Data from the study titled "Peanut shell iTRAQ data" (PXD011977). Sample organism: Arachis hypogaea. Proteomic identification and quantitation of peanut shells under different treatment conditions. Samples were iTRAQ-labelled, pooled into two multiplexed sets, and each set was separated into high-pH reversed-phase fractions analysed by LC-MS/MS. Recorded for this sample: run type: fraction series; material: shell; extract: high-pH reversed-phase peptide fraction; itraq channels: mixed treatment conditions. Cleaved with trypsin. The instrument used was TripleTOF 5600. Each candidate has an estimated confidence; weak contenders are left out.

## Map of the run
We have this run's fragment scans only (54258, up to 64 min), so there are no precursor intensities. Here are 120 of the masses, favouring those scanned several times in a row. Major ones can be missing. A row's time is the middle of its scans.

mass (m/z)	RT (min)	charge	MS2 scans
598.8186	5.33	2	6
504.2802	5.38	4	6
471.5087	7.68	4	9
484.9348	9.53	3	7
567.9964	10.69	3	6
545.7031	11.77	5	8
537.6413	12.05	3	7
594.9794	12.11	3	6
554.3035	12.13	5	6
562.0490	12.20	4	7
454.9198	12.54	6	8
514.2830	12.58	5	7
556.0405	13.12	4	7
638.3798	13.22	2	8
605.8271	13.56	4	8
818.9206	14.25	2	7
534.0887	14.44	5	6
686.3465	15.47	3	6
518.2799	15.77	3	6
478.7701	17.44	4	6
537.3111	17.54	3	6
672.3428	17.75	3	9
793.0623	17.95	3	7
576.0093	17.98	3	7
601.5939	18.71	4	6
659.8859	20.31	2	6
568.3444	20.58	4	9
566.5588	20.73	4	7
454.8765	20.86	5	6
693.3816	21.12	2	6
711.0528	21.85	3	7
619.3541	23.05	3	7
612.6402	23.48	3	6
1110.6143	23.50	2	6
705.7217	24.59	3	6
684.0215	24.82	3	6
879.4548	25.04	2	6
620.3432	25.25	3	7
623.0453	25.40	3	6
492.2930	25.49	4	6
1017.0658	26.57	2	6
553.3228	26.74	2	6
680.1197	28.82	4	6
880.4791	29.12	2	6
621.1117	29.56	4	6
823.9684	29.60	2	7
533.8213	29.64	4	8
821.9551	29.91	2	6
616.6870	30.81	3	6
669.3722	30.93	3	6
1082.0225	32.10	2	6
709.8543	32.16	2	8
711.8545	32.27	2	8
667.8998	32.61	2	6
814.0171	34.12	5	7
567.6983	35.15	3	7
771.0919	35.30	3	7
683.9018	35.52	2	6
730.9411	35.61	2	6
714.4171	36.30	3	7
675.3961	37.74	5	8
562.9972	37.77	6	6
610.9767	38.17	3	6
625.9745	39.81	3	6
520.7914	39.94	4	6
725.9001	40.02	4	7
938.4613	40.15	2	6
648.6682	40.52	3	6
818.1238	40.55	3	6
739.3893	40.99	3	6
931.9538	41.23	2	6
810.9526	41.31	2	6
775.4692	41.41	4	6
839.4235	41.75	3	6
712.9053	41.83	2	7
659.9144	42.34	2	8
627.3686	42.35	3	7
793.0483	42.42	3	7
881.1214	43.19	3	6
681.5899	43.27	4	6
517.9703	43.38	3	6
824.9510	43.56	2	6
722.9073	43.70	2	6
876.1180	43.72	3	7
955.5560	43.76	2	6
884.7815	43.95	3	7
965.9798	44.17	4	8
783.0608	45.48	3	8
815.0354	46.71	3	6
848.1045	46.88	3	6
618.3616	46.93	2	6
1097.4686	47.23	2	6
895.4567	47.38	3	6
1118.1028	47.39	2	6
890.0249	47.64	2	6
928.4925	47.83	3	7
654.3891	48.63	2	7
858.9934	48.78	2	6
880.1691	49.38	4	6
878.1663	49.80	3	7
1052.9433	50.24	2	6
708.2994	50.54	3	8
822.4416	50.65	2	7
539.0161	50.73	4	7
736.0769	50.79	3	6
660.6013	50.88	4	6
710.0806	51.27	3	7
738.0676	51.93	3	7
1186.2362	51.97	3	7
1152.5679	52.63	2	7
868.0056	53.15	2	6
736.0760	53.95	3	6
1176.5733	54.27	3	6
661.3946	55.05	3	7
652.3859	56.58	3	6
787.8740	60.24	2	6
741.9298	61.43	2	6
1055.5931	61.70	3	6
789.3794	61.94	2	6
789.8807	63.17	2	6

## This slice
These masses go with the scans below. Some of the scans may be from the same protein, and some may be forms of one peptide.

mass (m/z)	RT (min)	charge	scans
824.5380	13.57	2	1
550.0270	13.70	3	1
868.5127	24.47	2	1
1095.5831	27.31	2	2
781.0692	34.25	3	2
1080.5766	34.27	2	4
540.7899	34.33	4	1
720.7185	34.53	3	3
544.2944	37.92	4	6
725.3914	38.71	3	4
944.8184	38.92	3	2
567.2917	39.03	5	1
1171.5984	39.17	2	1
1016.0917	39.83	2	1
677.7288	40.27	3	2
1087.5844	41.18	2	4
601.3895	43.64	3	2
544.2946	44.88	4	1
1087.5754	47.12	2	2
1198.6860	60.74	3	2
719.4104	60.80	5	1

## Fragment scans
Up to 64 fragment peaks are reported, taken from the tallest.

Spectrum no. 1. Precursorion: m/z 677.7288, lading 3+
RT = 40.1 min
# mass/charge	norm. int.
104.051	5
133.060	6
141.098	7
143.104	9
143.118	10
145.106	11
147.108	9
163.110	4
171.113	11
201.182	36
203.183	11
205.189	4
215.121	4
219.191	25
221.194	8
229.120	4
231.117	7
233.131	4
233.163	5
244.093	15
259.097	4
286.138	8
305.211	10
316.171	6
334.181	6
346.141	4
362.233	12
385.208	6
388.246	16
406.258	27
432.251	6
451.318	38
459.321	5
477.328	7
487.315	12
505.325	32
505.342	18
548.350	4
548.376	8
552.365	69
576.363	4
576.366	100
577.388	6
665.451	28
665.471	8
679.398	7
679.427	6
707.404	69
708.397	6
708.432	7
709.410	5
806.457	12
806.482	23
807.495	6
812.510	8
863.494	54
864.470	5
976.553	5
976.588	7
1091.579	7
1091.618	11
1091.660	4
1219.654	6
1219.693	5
Ranking:
1. [+304.2054]-TVAMVGLDQFITK[+304.2054] [0.99]
Source protein: Tr-type G domain-containing protein (Ahy_B08g091358, A0A444Y212)
Annotation:
  576.366 b3
  707.404 b4
  552.365 y2
  863.494 b6
  451.318 y1
  505.325 b2
  665.451 y3
  406.258 b1
  806.482 b5
  244.093 internal-DQ
  487.315 b2-H2O
  171.113 internal-VA
  1091.618 b8
  305.211 cleaved tag
  143.118 internal-VA-CO
  548.376 a3
  812.510 y4
  286.138 internal-GLD
  477.328 a2
  231.117 internal-MV
  976.588 b7
  385.208 internal-VGLD
  1219.654 b9
  104.051 Imm-M
  229.120 internal-LD

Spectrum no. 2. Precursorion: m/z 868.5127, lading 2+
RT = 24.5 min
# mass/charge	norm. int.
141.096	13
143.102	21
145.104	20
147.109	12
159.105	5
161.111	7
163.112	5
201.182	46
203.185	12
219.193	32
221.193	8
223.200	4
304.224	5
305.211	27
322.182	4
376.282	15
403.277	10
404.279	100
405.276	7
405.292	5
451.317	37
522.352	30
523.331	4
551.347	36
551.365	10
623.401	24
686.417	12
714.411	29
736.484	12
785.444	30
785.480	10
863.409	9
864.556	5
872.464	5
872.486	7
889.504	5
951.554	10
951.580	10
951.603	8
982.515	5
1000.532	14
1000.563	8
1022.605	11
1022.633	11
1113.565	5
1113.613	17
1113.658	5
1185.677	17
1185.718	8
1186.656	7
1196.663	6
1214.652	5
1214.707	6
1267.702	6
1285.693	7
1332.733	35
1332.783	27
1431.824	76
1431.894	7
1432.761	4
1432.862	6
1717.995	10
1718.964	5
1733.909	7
Ranking:
1. [+304.2054]-VFYASQLTAK[+304.2054] [0.99]
Source protein: Tr-type G domain-containing protein (Ahy_B08g091358, A0A444Y212)
Annotation:
  404.279 b1
  451.317 y1
  551.347 b2
  1332.733 y9
  522.352 y2
  785.444 b4
  714.411 b3
  305.211 cleaved tag
  623.401 y3
  1185.677 y8
  1113.613 b7
  376.282 a1
  1000.532 b6
  686.417 a3
  736.484 y4
  1022.605 y7
  951.580 y6
  872.486 b5
  1285.693 b9
  1267.702 b9-H2O
  1196.663 b8-H2O
  1214.652 b8
  982.515 b6-H2O
  864.556 y5

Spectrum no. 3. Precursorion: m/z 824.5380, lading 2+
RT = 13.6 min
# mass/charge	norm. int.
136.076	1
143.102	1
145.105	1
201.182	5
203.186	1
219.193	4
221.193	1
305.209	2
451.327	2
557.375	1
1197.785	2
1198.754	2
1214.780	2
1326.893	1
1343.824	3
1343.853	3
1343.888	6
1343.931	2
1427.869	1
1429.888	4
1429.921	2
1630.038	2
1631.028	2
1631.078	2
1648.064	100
Ranking:
1. [+304.2054]-IRPVLTVNK[+304.2054] [0.60]
2. none of these [0.40]
Source protein: Tr-type G domain-containing protein (Ahy_B08g091358, A0A444Y212), if the peptide is right
Annotation:
  1648.064 parent
  1197.785 b8
  451.327 y1
  557.375 b2-NH3

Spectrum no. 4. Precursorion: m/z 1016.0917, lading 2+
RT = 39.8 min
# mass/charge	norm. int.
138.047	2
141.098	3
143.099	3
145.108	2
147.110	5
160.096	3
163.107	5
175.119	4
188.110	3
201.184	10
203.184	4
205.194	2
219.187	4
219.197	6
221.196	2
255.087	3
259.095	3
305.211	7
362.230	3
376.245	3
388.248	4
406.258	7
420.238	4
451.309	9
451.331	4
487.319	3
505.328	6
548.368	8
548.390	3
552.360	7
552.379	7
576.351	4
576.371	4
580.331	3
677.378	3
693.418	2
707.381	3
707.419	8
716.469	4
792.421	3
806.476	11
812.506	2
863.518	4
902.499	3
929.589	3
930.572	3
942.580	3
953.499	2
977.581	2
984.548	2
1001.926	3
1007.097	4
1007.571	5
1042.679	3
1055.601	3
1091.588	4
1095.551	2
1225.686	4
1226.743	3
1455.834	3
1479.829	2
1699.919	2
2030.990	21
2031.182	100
The same neutral mass as scan 1, at another charge and at about the same time. Shared peaks include scan 1's b1, b2, b3, b4, b5, y2 and y4.
Ranking:
1. [+304.2054]-TVAMVGLDQFITK[+304.2054] [0.99]
Source protein: Tr-type G domain-containing protein (Ahy_B08g091358, A0A444Y212)
Annotation:
  2031.182 parent
  806.476 b5
  548.368 a3
  707.419 b4
  406.258 b1
  305.211 cleaved tag
  552.360 y2
  505.328 b2
  1007.571 parent-NH3++
  576.371 b3
  1007.097 parent-H2O++
  1091.588 b8
  1225.686 y8
  1055.601 y6
  1455.834 y10
  487.319 b2-H2O
  1479.829 b11
  812.506 y4

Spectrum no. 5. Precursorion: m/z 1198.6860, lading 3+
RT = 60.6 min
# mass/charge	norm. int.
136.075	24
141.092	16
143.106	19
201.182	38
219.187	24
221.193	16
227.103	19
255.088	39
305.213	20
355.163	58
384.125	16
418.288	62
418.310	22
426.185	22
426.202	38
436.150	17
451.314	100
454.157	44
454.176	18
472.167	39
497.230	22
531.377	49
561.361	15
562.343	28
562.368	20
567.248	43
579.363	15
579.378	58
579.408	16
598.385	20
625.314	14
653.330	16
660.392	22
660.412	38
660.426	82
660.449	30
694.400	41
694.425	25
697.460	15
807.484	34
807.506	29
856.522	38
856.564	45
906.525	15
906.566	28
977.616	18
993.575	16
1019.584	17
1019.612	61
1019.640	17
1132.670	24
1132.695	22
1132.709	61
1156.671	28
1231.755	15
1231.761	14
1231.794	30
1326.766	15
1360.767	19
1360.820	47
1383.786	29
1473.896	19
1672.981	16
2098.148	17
Ranking:
1. [+304.2054]-LLEPVYLVEIQAPEQALGGIYSVLN[+0.9840]QK[+304.2054] [0.99]
Source protein: Tr-type G domain-containing protein (Ahy_B08g091358, A0A444Y212)
Annotation:
  451.314 y1
  660.426 b3
  1019.612 b6
  355.163 internal-PEQ
  579.378 y2
  531.377 b2
  1360.820 b9
  694.400 y3
  426.202 internal-QAPE
  807.484 y4
  1383.786 y10
  906.566 y5
  562.343 y2-NH3
  1156.671 y7
  136.075 Imm-Y
  1132.695 b7
  305.213 cleaved tag
  1360.767 y22-H2O++
  1473.896 b10
  2098.148 b16
  993.575 y6
  1672.981 b12
  1326.766 y9
  1231.761 b8

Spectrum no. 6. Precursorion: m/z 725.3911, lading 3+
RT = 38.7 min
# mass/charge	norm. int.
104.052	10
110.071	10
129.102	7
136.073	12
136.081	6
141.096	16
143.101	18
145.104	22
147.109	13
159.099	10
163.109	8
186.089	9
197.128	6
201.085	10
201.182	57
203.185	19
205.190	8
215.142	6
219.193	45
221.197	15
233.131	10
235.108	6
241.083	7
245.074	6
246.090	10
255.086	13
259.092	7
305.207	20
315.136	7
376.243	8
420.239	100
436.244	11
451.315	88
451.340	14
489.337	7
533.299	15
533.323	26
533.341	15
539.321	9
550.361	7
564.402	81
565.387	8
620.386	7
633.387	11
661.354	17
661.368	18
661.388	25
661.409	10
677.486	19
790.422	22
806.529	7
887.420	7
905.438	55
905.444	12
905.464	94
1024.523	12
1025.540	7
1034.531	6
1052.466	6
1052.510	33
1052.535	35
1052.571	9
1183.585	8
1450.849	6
Ranking:
1. [+304.2054]-DLQEDFMGGAEIIK[+304.2054] [0.99]
Source protein: Tr-type G domain-containing protein (Ahy_B08g091358, A0A444Y212)
Annotation:
  420.239 b1
  451.315 y1
  564.402 y2
  1052.510 b6
  533.323 b2
  661.388 b3
  790.422 b4
  677.486 y3
  905.444 b5
  1024.523 a6
  633.387 a3
  246.090 internal-MGG
  104.052 Imm-M
  186.089 internal-GGA
  806.529 y4

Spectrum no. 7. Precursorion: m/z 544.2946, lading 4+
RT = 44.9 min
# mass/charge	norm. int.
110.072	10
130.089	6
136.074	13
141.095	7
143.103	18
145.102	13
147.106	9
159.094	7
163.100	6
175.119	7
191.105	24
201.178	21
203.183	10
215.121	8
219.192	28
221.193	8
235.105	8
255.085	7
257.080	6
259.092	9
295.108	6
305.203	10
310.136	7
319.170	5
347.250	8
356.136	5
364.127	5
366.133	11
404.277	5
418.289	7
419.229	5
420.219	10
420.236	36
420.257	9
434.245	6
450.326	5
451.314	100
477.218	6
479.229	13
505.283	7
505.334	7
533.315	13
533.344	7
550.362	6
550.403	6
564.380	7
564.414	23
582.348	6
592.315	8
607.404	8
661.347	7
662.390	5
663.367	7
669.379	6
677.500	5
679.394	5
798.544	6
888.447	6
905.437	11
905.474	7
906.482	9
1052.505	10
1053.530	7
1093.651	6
Same neutral mass as scan 6, at another charge, but 6 min later. The peaks in common include scan 6's b1, b2, b5, b6 and y1.
Ranking:
1. [+304.2054]-DLQEDFMGGAEIIK[+304.2054] [0.90]
Source protein: Tr-type G domain-containing protein (Ahy_B08g091358, A0A444Y212)
Annotation:
  451.314 y1
  420.236 b1
  533.315 b2
  905.437 b5
  1052.505 b6
  505.334 a2

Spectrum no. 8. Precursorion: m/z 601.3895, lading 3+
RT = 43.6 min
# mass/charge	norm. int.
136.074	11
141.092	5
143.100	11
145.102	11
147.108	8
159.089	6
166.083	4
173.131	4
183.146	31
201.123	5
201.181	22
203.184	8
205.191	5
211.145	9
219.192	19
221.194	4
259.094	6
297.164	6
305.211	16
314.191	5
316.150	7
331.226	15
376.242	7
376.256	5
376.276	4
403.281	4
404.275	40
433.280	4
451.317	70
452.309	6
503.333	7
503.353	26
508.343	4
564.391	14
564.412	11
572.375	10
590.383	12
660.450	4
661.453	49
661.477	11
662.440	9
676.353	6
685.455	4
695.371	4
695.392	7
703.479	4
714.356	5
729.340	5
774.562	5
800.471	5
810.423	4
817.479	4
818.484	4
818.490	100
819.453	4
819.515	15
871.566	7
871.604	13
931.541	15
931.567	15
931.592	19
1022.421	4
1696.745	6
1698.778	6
Ranking:
1. [+304.2054]-VVSLDIPLPLK[+304.2054] [0.99]
Source protein: Protein FAM91A1 (Ahy_A04g021560, A0A445DKT4)
Annotation:
  818.490 b5
  451.317 y1
  661.453 y3
  404.275 b1
  503.353 b2
  305.211 cleaved tag
  331.226 y3++
  931.567 b6
  871.604 y5
  590.383 b3
  564.412 y2
  572.375 b3-H2O
  211.145 internal-IP
  316.150 internal-SLD
  800.471 b5-H2O
  201.123 internal-SL
  703.479 b4
  685.455 b4-H2O

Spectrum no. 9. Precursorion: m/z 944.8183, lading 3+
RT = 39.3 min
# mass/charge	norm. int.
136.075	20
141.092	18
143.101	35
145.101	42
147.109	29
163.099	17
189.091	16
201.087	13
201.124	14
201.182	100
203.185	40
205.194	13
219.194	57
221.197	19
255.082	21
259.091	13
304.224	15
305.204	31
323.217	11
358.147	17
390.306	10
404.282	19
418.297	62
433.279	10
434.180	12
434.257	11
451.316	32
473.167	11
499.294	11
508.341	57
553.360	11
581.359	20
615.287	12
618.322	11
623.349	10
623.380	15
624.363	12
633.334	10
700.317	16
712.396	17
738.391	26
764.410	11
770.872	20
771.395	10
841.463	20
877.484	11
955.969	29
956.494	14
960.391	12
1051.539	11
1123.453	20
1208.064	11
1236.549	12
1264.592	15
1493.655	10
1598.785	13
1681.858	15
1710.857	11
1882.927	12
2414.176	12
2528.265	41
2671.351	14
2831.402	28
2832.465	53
Ranking:
1. [+304.2054]-LYMEARPMEDGLAEAIDDGK[+304.2054] [0.99]
Source protein: Tr-type G domain-containing protein (Ahy_B08g091358, A0A444Y212)
Annotation:
  418.297 b1
  508.341 y2
  451.316 y1
  955.969 b14++
  738.391 y4
  581.359 b2
  136.075 Imm-Y
  770.872 b10++
  712.396 b3
  473.167 internal-PMED
  1208.064 y19++
  553.360 a2
  1710.857 b12
  1051.539 y7
  390.306 a1

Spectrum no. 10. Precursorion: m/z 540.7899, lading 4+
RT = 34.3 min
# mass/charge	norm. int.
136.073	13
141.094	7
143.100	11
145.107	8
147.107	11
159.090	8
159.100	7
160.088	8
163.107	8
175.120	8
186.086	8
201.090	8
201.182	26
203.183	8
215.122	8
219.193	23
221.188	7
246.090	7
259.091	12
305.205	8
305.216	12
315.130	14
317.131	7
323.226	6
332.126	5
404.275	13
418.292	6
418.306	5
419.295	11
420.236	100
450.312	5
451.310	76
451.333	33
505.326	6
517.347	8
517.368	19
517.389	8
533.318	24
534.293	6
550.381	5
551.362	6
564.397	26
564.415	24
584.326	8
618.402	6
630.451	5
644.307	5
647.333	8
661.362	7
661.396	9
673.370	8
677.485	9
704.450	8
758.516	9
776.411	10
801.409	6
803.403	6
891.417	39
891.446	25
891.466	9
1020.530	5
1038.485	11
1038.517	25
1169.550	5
Ranking:
1. [+304.2054]-DLQDDFMGGAEIIK[+304.2054] [0.99]
Source protein: a variant or close relative of Tr-type G domain-containing protein (Ahy_B08g091358, A0A444Y212)
Annotation:
  420.236 b1
  451.310 y1
  564.397 y2
  1038.517 b6
  891.446 b5
  533.318 b2
  315.130 internal-GGAE
  776.411 b4
  677.485 y3
  186.086 internal-GGA
  246.090 internal-MGG
  505.326 a2
  1169.550 b7

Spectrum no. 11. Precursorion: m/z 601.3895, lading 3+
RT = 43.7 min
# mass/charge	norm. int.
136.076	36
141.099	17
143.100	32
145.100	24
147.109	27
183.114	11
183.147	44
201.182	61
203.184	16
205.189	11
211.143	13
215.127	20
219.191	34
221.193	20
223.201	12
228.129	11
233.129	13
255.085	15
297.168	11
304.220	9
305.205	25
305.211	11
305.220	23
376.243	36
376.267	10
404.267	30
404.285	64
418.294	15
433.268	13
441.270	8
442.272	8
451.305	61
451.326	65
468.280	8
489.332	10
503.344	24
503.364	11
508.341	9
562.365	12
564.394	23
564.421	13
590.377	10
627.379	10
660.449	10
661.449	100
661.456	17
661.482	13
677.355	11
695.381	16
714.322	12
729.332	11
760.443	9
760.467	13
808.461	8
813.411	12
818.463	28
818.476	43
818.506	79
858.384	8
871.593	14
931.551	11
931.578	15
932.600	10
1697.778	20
Same precursor as scan 8 and at about the same time. Shared peaks include scan 8's b1, b2, b3, b5, b6, y1, y3 and y5.
Ranking:
1. [+304.2054]-VVSLDIPLPLK[+304.2054] [0.99]
Source protein: Protein FAM91A1 (Ahy_A04g021560, A0A445DKT4)
Annotation:
  818.506 b5
  451.326 y1
  404.285 b1
  503.344 b2
  564.394 y2
  661.456 y3
  931.578 b6
  871.593 y5
  305.211 cleaved tag
  590.377 b3

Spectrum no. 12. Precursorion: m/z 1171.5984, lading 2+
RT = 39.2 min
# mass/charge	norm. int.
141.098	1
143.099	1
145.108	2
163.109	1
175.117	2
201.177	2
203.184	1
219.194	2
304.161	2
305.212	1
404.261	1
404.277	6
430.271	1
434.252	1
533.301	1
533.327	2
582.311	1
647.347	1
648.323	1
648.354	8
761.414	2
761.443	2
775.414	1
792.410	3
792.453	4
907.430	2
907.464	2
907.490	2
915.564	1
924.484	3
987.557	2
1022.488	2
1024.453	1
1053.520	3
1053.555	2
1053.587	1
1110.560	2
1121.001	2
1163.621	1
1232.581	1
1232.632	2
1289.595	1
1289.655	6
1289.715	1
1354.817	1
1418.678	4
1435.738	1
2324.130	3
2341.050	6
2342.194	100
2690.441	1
Ranking:
1. [+304.2054]-VEN[+0.9840]LYEGPLDDQYAAAIR [0.99]
Source protein: Tr-type G domain-containing protein (Ahy_B08g091358, A0A444Y212)
Annotation:
  2342.194 parent
  648.354 b3
  1289.655 y12
  404.277 b1
  1418.678 y13
  924.484 b5
  1053.555 b6
  533.327 b2
  1232.632 y11
  1022.488 y9
  907.464 y8
  175.117 y1
  1110.560 b7
  761.443 b4
  647.347 y6-NH3
  1435.738 b10
  305.212 cleaved tag
  775.414 y7-NH3
  430.271 y4

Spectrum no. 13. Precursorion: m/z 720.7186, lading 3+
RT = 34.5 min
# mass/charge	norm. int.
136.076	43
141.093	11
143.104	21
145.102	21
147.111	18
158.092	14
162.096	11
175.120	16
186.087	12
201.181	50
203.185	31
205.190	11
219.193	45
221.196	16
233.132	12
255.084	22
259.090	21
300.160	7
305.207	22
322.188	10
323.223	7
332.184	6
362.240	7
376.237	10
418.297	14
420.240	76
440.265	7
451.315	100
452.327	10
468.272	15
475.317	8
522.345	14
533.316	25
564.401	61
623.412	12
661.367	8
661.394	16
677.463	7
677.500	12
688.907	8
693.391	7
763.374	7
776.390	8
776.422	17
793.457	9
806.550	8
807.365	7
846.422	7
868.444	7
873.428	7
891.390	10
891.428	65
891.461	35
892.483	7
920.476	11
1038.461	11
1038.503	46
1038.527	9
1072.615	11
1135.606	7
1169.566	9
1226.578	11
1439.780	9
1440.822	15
Same neutral mass as scan 10, at another charge and at about the same time. Recurring here: that scan's b1, b2, b4, b5, b6, b7, y1 and y2.
Ranking:
1. [+304.2054]-DLQDDFMGGAEIIK[+304.2054] [0.99]
Source protein: a variant or close relative of Tr-type G domain-containing protein (Ahy_B08g091358, A0A444Y212)
Annotation:
  451.315 y1
  420.240 b1
  891.428 b5
  564.401 y2
  1038.503 b6
  533.316 b2
  776.422 b4
  661.394 b3
  186.087 internal-GGA
  1226.578 b8
  1169.566 b7
  873.428 b5-H2O

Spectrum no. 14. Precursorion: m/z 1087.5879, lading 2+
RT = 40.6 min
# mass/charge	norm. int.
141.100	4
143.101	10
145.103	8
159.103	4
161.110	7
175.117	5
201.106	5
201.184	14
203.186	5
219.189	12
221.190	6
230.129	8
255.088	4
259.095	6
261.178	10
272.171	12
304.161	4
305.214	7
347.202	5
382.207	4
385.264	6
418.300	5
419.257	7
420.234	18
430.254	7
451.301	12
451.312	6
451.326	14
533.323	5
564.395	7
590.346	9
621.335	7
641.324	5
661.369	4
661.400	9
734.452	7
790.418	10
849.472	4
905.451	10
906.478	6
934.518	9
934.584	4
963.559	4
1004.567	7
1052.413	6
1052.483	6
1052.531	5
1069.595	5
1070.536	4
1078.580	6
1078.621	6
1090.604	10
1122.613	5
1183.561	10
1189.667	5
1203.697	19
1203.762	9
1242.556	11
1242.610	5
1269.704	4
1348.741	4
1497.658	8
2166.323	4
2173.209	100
Same neutral mass as scan 6, in a different charge state, but 2 min later. Shared peaks include that scan's b1, b2, b4, b5, b6, y1 and y2.
Ranking:
1. [+304.2054]-DLQEDFMGGAEIIK[+304.2054] [0.99]
Source protein: Tr-type G domain-containing protein (Ahy_B08g091358, A0A444Y212)
Annotation:
  420.234 b1
  905.451 b5
  790.418 b4
  1183.561 b7
  1497.658 b11
  564.395 y2
  1078.580 parent-H2O++
  451.312 y1
  533.323 b2
  1052.531 b6
  661.369 b3
  934.584 y6
  1269.704 y9

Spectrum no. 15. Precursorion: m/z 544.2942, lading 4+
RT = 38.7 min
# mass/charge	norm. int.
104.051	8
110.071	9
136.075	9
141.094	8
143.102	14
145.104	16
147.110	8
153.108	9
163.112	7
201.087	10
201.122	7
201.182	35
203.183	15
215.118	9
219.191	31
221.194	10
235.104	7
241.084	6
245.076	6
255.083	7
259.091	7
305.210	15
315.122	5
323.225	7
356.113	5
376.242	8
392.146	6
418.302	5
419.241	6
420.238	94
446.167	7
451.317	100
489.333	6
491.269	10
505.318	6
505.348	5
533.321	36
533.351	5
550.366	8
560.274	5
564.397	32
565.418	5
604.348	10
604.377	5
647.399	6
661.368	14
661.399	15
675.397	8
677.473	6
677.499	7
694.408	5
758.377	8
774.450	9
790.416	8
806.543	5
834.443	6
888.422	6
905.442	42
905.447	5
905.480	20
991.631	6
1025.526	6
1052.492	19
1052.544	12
Same precursor as scan 7, but 6 min earlier. Recurring here: scan 7's b1, b2, b5 and y1.
Ranking:
1. [+304.2054]-DLQEDFMGGAEIIK[+304.2054] [0.99]
Source protein: Tr-type G domain-containing protein (Ahy_B08g091358, A0A444Y212)
Annotation:
  451.317 y1
  420.238 b1
  533.321 b2
  564.397 y2
  305.210 cleaved tag
  661.368 b3
  790.416 b4
  104.051 Imm-M
  888.422 b5-NH3
  677.473 y3
  392.146 internal-EDF
  505.318 a2
  905.447 b5
  806.543 y4

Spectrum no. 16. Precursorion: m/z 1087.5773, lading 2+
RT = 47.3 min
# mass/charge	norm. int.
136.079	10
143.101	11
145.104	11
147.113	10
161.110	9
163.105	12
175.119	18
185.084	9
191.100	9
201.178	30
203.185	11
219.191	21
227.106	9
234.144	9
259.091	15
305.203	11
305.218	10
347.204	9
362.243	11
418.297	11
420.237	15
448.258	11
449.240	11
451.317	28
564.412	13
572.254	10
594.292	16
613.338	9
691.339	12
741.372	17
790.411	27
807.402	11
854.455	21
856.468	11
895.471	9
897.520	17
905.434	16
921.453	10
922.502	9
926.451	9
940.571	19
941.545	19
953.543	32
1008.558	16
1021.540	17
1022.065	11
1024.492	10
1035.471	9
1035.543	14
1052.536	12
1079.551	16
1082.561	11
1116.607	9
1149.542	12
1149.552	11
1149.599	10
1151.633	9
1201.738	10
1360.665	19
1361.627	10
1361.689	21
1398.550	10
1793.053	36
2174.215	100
The same neutral mass as scan 15, in a different charge state, but 9 min later. Recurring here: that scan's b1, b4, b5 and y1.
Ranking:
1. [+304.2054]-DLQEDFMGGAEIIK[+304.2054] [0.90]
Source protein: Tr-type G domain-containing protein (Ahy_B08g091358, A0A444Y212)
Annotation:
  451.317 y1
  790.411 b4
  905.434 b5
  420.237 b1
  564.412 y2
  1052.536 b6

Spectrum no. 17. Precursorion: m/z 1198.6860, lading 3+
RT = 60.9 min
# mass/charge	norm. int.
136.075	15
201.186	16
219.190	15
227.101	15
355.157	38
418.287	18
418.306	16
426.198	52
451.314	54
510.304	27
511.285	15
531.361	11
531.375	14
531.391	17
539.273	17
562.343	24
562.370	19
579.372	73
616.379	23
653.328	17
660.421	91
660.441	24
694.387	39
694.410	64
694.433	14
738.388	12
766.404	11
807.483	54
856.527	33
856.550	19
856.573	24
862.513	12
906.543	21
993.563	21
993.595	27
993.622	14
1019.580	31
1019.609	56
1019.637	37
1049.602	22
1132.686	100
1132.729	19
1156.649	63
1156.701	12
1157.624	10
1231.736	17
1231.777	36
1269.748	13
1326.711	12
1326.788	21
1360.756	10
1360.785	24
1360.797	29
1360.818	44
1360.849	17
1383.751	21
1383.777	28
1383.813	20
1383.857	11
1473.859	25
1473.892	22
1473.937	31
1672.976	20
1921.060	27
Same precursor as scan 5 and at about the same time. The peaks in common include that scan's b12, y1, y2, y3, y4, y6, y7 and y10.
Ranking:
1. [+304.2054]-LLEPVYLVEIQAPEQALGGIYSVLN[+0.9840]QK[+304.2054] [0.99]
Source protein: Tr-type G domain-containing protein (Ahy_B08g091358, A0A444Y212)
Annotation:
  1132.686 b7
  660.421 b3
  579.372 y2
  694.410 y3
  1156.649 y7
  1019.609 b6
  807.483 y4
  451.314 y1
  426.198 internal-QAPE
  355.157 internal-PEQ
  1231.777 b8
  1360.797 b9
  1383.777 y10
  993.595 y6
  562.343 y2-NH3
  1473.892 b10
  906.543 y5
  1672.976 b12
  856.550 b5
  227.101 internal-EP
  136.075 Imm-Y
  531.375 b2
  1269.748 y8
  1360.756 y22-H2O++

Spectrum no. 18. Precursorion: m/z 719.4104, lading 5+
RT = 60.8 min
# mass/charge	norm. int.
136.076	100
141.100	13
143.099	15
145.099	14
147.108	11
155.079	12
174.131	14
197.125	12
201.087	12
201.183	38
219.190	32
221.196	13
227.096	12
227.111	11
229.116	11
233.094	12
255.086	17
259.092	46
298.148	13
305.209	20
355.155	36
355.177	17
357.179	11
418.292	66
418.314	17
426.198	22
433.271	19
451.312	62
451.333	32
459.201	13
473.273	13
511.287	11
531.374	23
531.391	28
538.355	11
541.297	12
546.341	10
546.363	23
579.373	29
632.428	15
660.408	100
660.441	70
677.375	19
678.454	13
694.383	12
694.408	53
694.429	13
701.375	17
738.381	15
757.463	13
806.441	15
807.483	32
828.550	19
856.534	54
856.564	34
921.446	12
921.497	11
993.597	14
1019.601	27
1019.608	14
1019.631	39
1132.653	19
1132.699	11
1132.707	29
Against scan 5, this peptide measures about 1.02 Da lighter. Shared peaks include scan 5's b2, b6, b7, y1 and y2.
Ranking:
1. [+304.2054]-LLEPVYLVEIQAPEQALGGIYSVLNQK[+304.2054] [0.90]
Source protein: Tr-type G domain-containing protein (Ahy_B08g091358, A0A444Y212)
Annotation:
  136.076 Imm-Y
  660.408 b3
  418.292 b1
  451.312 y1
  856.534 b5
  355.155 internal-PEQ
  579.373 y2
  531.374 b2
  305.209 cleaved tag
  701.375 internal-PVYLVE
  632.428 a3
  1019.608 b6
  473.273 internal-PVYL
  757.463 b4
  1132.699 b7

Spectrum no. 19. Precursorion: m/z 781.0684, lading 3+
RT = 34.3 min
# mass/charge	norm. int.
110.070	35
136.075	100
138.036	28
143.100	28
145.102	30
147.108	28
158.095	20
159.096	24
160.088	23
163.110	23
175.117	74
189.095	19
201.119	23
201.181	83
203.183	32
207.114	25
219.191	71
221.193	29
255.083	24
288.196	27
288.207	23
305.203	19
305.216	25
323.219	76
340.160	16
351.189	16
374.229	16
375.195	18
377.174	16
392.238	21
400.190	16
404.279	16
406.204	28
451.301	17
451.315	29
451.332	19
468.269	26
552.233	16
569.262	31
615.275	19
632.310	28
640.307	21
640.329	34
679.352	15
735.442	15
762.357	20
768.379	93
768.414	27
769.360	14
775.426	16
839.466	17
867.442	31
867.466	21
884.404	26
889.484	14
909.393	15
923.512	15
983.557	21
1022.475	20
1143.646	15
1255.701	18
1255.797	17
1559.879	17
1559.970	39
Against scan 12, the neutral mass is about 1.00 Da lighter. Recurring here: that scan's b1, y1 and y9.
Ranking:
1. [+304.2054]-VENLYEGPLDDQYAAAIR [0.90]
Source protein: Tr-type G domain-containing protein (Ahy_B08g091358, A0A444Y212)
Annotation:
  136.075 Imm-Y
  175.117 y1
  288.207 y2
  158.095 y1-NH3
  1022.475 y9
  404.279 b1
  923.512 b5

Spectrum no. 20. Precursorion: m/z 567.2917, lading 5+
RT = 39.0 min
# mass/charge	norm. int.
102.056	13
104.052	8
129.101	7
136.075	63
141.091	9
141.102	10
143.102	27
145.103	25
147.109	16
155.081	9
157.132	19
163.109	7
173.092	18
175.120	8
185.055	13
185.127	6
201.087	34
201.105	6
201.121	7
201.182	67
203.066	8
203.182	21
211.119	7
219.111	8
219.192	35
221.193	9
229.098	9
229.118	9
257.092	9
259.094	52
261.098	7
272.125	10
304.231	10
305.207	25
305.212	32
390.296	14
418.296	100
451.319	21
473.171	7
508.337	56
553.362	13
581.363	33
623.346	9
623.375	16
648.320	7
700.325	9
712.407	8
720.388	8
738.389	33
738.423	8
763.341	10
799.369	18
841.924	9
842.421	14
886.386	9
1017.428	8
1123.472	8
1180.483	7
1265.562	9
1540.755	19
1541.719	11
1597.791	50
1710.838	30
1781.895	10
Same neutral mass as scan 9, at another charge and at about the same time. Shared peaks include that scan's b1, b2, b3, b12, y1, y2 and y4.
Ranking:
1. [+304.2054]-LYMEARPMEDGLAEAIDDGK[+304.2054] [0.99]
Source protein: Tr-type G domain-containing protein (Ahy_B08g091358, A0A444Y212)
Annotation:
  418.296 b1
  136.075 Imm-Y
  508.337 y2
  1597.791 b11
  201.087 internal-EA
  581.363 b2
  738.389 y4
  305.212 cleaved tag
  1710.838 b12
  451.319 y1
  1540.755 b10
  173.092 internal-EA-CO
  623.375 y3
  390.296 a1
  102.056 Imm-E
  553.362 a2
  272.125 internal-AEA
  1781.895 b13
  229.118 internal-ID
  104.052 Imm-M
  712.407 b3
  720.388 y4-H2O
  473.171 internal-PMED
  185.127 internal-LA

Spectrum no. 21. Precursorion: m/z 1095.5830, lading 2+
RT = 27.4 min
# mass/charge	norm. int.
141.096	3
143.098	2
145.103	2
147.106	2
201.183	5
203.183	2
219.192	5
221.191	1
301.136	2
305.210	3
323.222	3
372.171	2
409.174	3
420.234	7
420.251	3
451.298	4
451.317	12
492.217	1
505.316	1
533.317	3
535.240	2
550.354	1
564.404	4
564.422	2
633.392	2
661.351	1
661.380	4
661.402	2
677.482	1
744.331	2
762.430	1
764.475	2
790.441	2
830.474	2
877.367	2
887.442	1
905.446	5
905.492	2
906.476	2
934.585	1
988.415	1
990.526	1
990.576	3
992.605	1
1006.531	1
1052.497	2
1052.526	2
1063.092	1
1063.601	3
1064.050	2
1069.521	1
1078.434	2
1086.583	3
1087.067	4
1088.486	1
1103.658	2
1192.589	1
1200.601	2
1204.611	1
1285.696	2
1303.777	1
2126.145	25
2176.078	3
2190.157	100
Relative to scan 14, this peptide measures about 15.99 Da heavier. Shared peaks include that scan's b1, b2, b3, b5, b6, y1, y2 and y6. Moved by the same mass: scan 14's y9 to 1285.696.
Ranking:
1. [+304.2054]-DLQEDFM[+15.9949]GGAEIIK[+304.2054] [0.99]
Source protein: Tr-type G domain-containing protein (Ahy_B08g091358, A0A444Y212)
Annotation:
  2190.157 parent
  451.317 y1
  420.234 b1
  905.446 b5
  661.380 b3
  564.404 y2
  1087.067 parent-NH3++
  533.317 b2
  305.210 cleaved tag
  1086.583 parent-H2O++
  1052.526 b6
  633.392 a3
  1285.696 y9
  677.482 y3
  934.585 y6
  887.442 b5-H2O

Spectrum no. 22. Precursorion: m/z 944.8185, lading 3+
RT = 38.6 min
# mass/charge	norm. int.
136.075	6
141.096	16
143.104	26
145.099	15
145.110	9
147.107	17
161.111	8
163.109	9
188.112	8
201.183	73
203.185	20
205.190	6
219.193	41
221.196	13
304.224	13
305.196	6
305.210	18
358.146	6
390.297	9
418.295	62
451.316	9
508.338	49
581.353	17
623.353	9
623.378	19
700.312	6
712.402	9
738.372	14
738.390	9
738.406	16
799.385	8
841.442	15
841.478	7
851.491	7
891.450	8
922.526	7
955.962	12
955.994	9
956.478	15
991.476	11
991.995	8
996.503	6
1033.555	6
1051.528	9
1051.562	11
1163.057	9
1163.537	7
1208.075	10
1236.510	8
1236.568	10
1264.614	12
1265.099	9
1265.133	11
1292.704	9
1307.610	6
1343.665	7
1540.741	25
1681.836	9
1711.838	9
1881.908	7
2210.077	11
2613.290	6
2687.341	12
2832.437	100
Same precursor as scan 9. Shared peaks include that scan's b2, b3, b14++, y1, y2, y4, y7 and y19++.
Ranking:
1. [+304.2054]-LYMEARPMEDGLAEAIDDGK[+304.2054] [0.99]
Source protein: Tr-type G domain-containing protein (Ahy_B08g091358, A0A444Y212)
Annotation:
  2832.437 parent
  418.295 b1
  508.338 y2
  1540.741 b10
  623.378 y3
  305.210 cleaved tag
  581.353 b2
  841.442 b4
  955.962 b14++
  1051.562 y7
  991.476 b15++
  2210.077 b17
  1208.075 y19++
  712.402 b3
  1163.057 b18++
  738.390 y4
  451.316 y1
  390.297 a1
  1292.704 y10
  891.450 b13++
  799.385 b11++
  851.491 y5
  922.526 y6
  136.075 Imm-Y
  996.503 y16++
  1033.555 y7-H2O

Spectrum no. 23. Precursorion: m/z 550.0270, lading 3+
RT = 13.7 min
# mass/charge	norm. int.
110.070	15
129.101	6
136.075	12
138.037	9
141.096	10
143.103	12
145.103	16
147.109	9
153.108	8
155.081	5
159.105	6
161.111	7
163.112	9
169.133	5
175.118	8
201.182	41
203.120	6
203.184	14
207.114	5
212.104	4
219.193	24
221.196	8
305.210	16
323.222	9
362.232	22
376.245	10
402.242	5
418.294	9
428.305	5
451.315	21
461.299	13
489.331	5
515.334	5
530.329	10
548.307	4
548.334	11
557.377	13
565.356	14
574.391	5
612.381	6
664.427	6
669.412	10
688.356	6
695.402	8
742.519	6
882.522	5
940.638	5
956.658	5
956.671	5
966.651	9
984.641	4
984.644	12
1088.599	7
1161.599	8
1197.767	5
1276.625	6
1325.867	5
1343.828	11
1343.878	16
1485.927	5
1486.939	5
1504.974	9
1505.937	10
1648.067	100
Ranking:
1. [+304.2054]-IRPVLTVNK[+304.2054] [0.99]
Source protein: Tr-type G domain-containing protein (Ahy_B08g091358, A0A444Y212)
Annotation:
  1648.067 parent
  451.315 y1
  305.210 cleaved tag
  565.356 y2
  557.377 b2-NH3
  984.644 b6
  548.334 y2-NH3
  418.294 b1
  664.427 y3
  574.391 b2
  1197.767 b8

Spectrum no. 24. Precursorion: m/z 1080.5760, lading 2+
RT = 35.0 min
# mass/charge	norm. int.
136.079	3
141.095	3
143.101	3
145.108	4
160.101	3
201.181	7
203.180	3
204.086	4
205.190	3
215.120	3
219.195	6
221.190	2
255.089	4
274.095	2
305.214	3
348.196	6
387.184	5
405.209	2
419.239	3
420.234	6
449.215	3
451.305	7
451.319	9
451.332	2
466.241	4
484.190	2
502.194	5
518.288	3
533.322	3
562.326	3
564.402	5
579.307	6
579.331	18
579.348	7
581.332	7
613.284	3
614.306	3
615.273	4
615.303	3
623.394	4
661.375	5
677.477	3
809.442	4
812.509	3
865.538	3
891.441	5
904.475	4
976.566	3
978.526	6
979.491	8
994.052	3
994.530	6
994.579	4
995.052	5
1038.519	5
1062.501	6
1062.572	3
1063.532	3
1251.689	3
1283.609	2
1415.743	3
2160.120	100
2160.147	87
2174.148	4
Same neutral mass as scan 13, at another charge. Recurring here: that scan's b1, b2, b5, b6, y1 and y2.
Ranking:
1. [+304.2054]-DLQDDFMGGAEIIK[+304.2054] [0.90]
Source protein: a variant or close relative of Tr-type G domain-containing protein (Ahy_B08g091358, A0A444Y212)
Annotation:
  2160.147 parent
  451.319 y1
  420.234 b1
  891.441 b5
  661.375 b3
  564.402 y2
  1038.519 b6
  305.214 cleaved tag
  1251.689 y9-H2O
  677.477 y3
  533.322 b2
  1283.609 b9

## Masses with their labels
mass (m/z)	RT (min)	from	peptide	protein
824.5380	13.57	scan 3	[+304.2054]-IRPVLTVNK[+304.2054] (uncertain)	Tr-type G domain-containing protein (A0A444Y212), if the peptide is right
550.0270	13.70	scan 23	[+304.2054]-IRPVLTVNK[+304.2054]	Tr-type G domain-containing protein (A0A444Y212)
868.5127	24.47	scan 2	[+304.2054]-VFYASQLTAK[+304.2054]	Tr-type G domain-containing protein (A0A444Y212)
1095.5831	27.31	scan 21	[+304.2054]-DLQEDFM[+15.9949]GGAEIIK[+304.2054]	Tr-type G domain-containing protein (A0A444Y212)
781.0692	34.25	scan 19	[+304.2054]-VENLYEGPLDDQYAAAIR	Tr-type G domain-containing protein (A0A444Y212)
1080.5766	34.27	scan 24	[+304.2054]-DLQDDFMGGAEIIK[+304.2054]	a variant or close relative of Tr-type G domain-containing protein (A0A444Y212)
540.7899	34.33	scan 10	[+304.2054]-DLQDDFMGGAEIIK[+304.2054]	a variant or close relative of Tr-type G domain-containing protein (A0A444Y212)
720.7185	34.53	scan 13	[+304.2054]-DLQDDFMGGAEIIK[+304.2054]	a variant or close relative of Tr-type G domain-containing protein (A0A444Y212)
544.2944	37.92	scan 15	[+304.2054]-DLQEDFMGGAEIIK[+304.2054]	Tr-type G domain-containing protein (A0A444Y212)
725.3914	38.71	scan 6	[+304.2054]-DLQEDFMGGAEIIK[+304.2054]	Tr-type G domain-containing protein (A0A444Y212)
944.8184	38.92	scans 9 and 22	[+304.2054]-LYMEARPMEDGLAEAIDDGK[+304.2054]	Tr-type G domain-containing protein (A0A444Y212)
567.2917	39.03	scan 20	[+304.2054]-LYMEARPMEDGLAEAIDDGK[+304.2054]	Tr-type G domain-containing protein (A0A444Y212)
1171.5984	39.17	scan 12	[+304.2054]-VEN[+0.9840]LYEGPLDDQYAAAIR	Tr-type G domain-containing protein (A0A444Y212)
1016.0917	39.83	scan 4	[+304.2054]-TVAMVGLDQFITK[+304.2054]	Tr-type G domain-containing protein (A0A444Y212)
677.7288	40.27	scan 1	[+304.2054]-TVAMVGLDQFITK[+304.2054]	Tr-type G domain-containing protein (A0A444Y212)
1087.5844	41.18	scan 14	[+304.2054]-DLQEDFMGGAEIIK[+304.2054]	Tr-type G domain-containing protein (A0A444Y212)
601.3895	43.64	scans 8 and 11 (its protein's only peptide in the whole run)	[+304.2054]-VVSLDIPLPLK[+304.2054]	Protein FAM91A1 (A0A445DKT4) (rests on one peptide)
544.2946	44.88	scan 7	[+304.2054]-DLQEDFMGGAEIIK[+304.2054]	Tr-type G domain-containing protein (A0A444Y212)
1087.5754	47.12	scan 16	[+304.2054]-DLQEDFMGGAEIIK[+304.2054]	Tr-type G domain-containing protein (A0A444Y212)
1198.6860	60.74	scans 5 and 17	[+304.2054]-LLEPVYLVEIQAPEQALGGIYSVLN[+0.9840]QK[+304.2054]	Tr-type G domain-containing protein (A0A444Y212)
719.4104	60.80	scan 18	[+304.2054]-LLEPVYLVEIQAPEQALGGIYSVLNQK[+304.2054]	Tr-type G domain-containing protein (A0A444Y212)

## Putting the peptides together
- Scans 1, 2, 4, 5, 6, 7, 9, 10, 12, 13, 14, 15, 16, 17, 18, 19, 20, 21, 22, 23 and 24: 8 peptides of Tr-type G domain-containing protein (Ahy_B08g091358, A0A444Y212) or of its close relatives. Scan 3 may belong here too.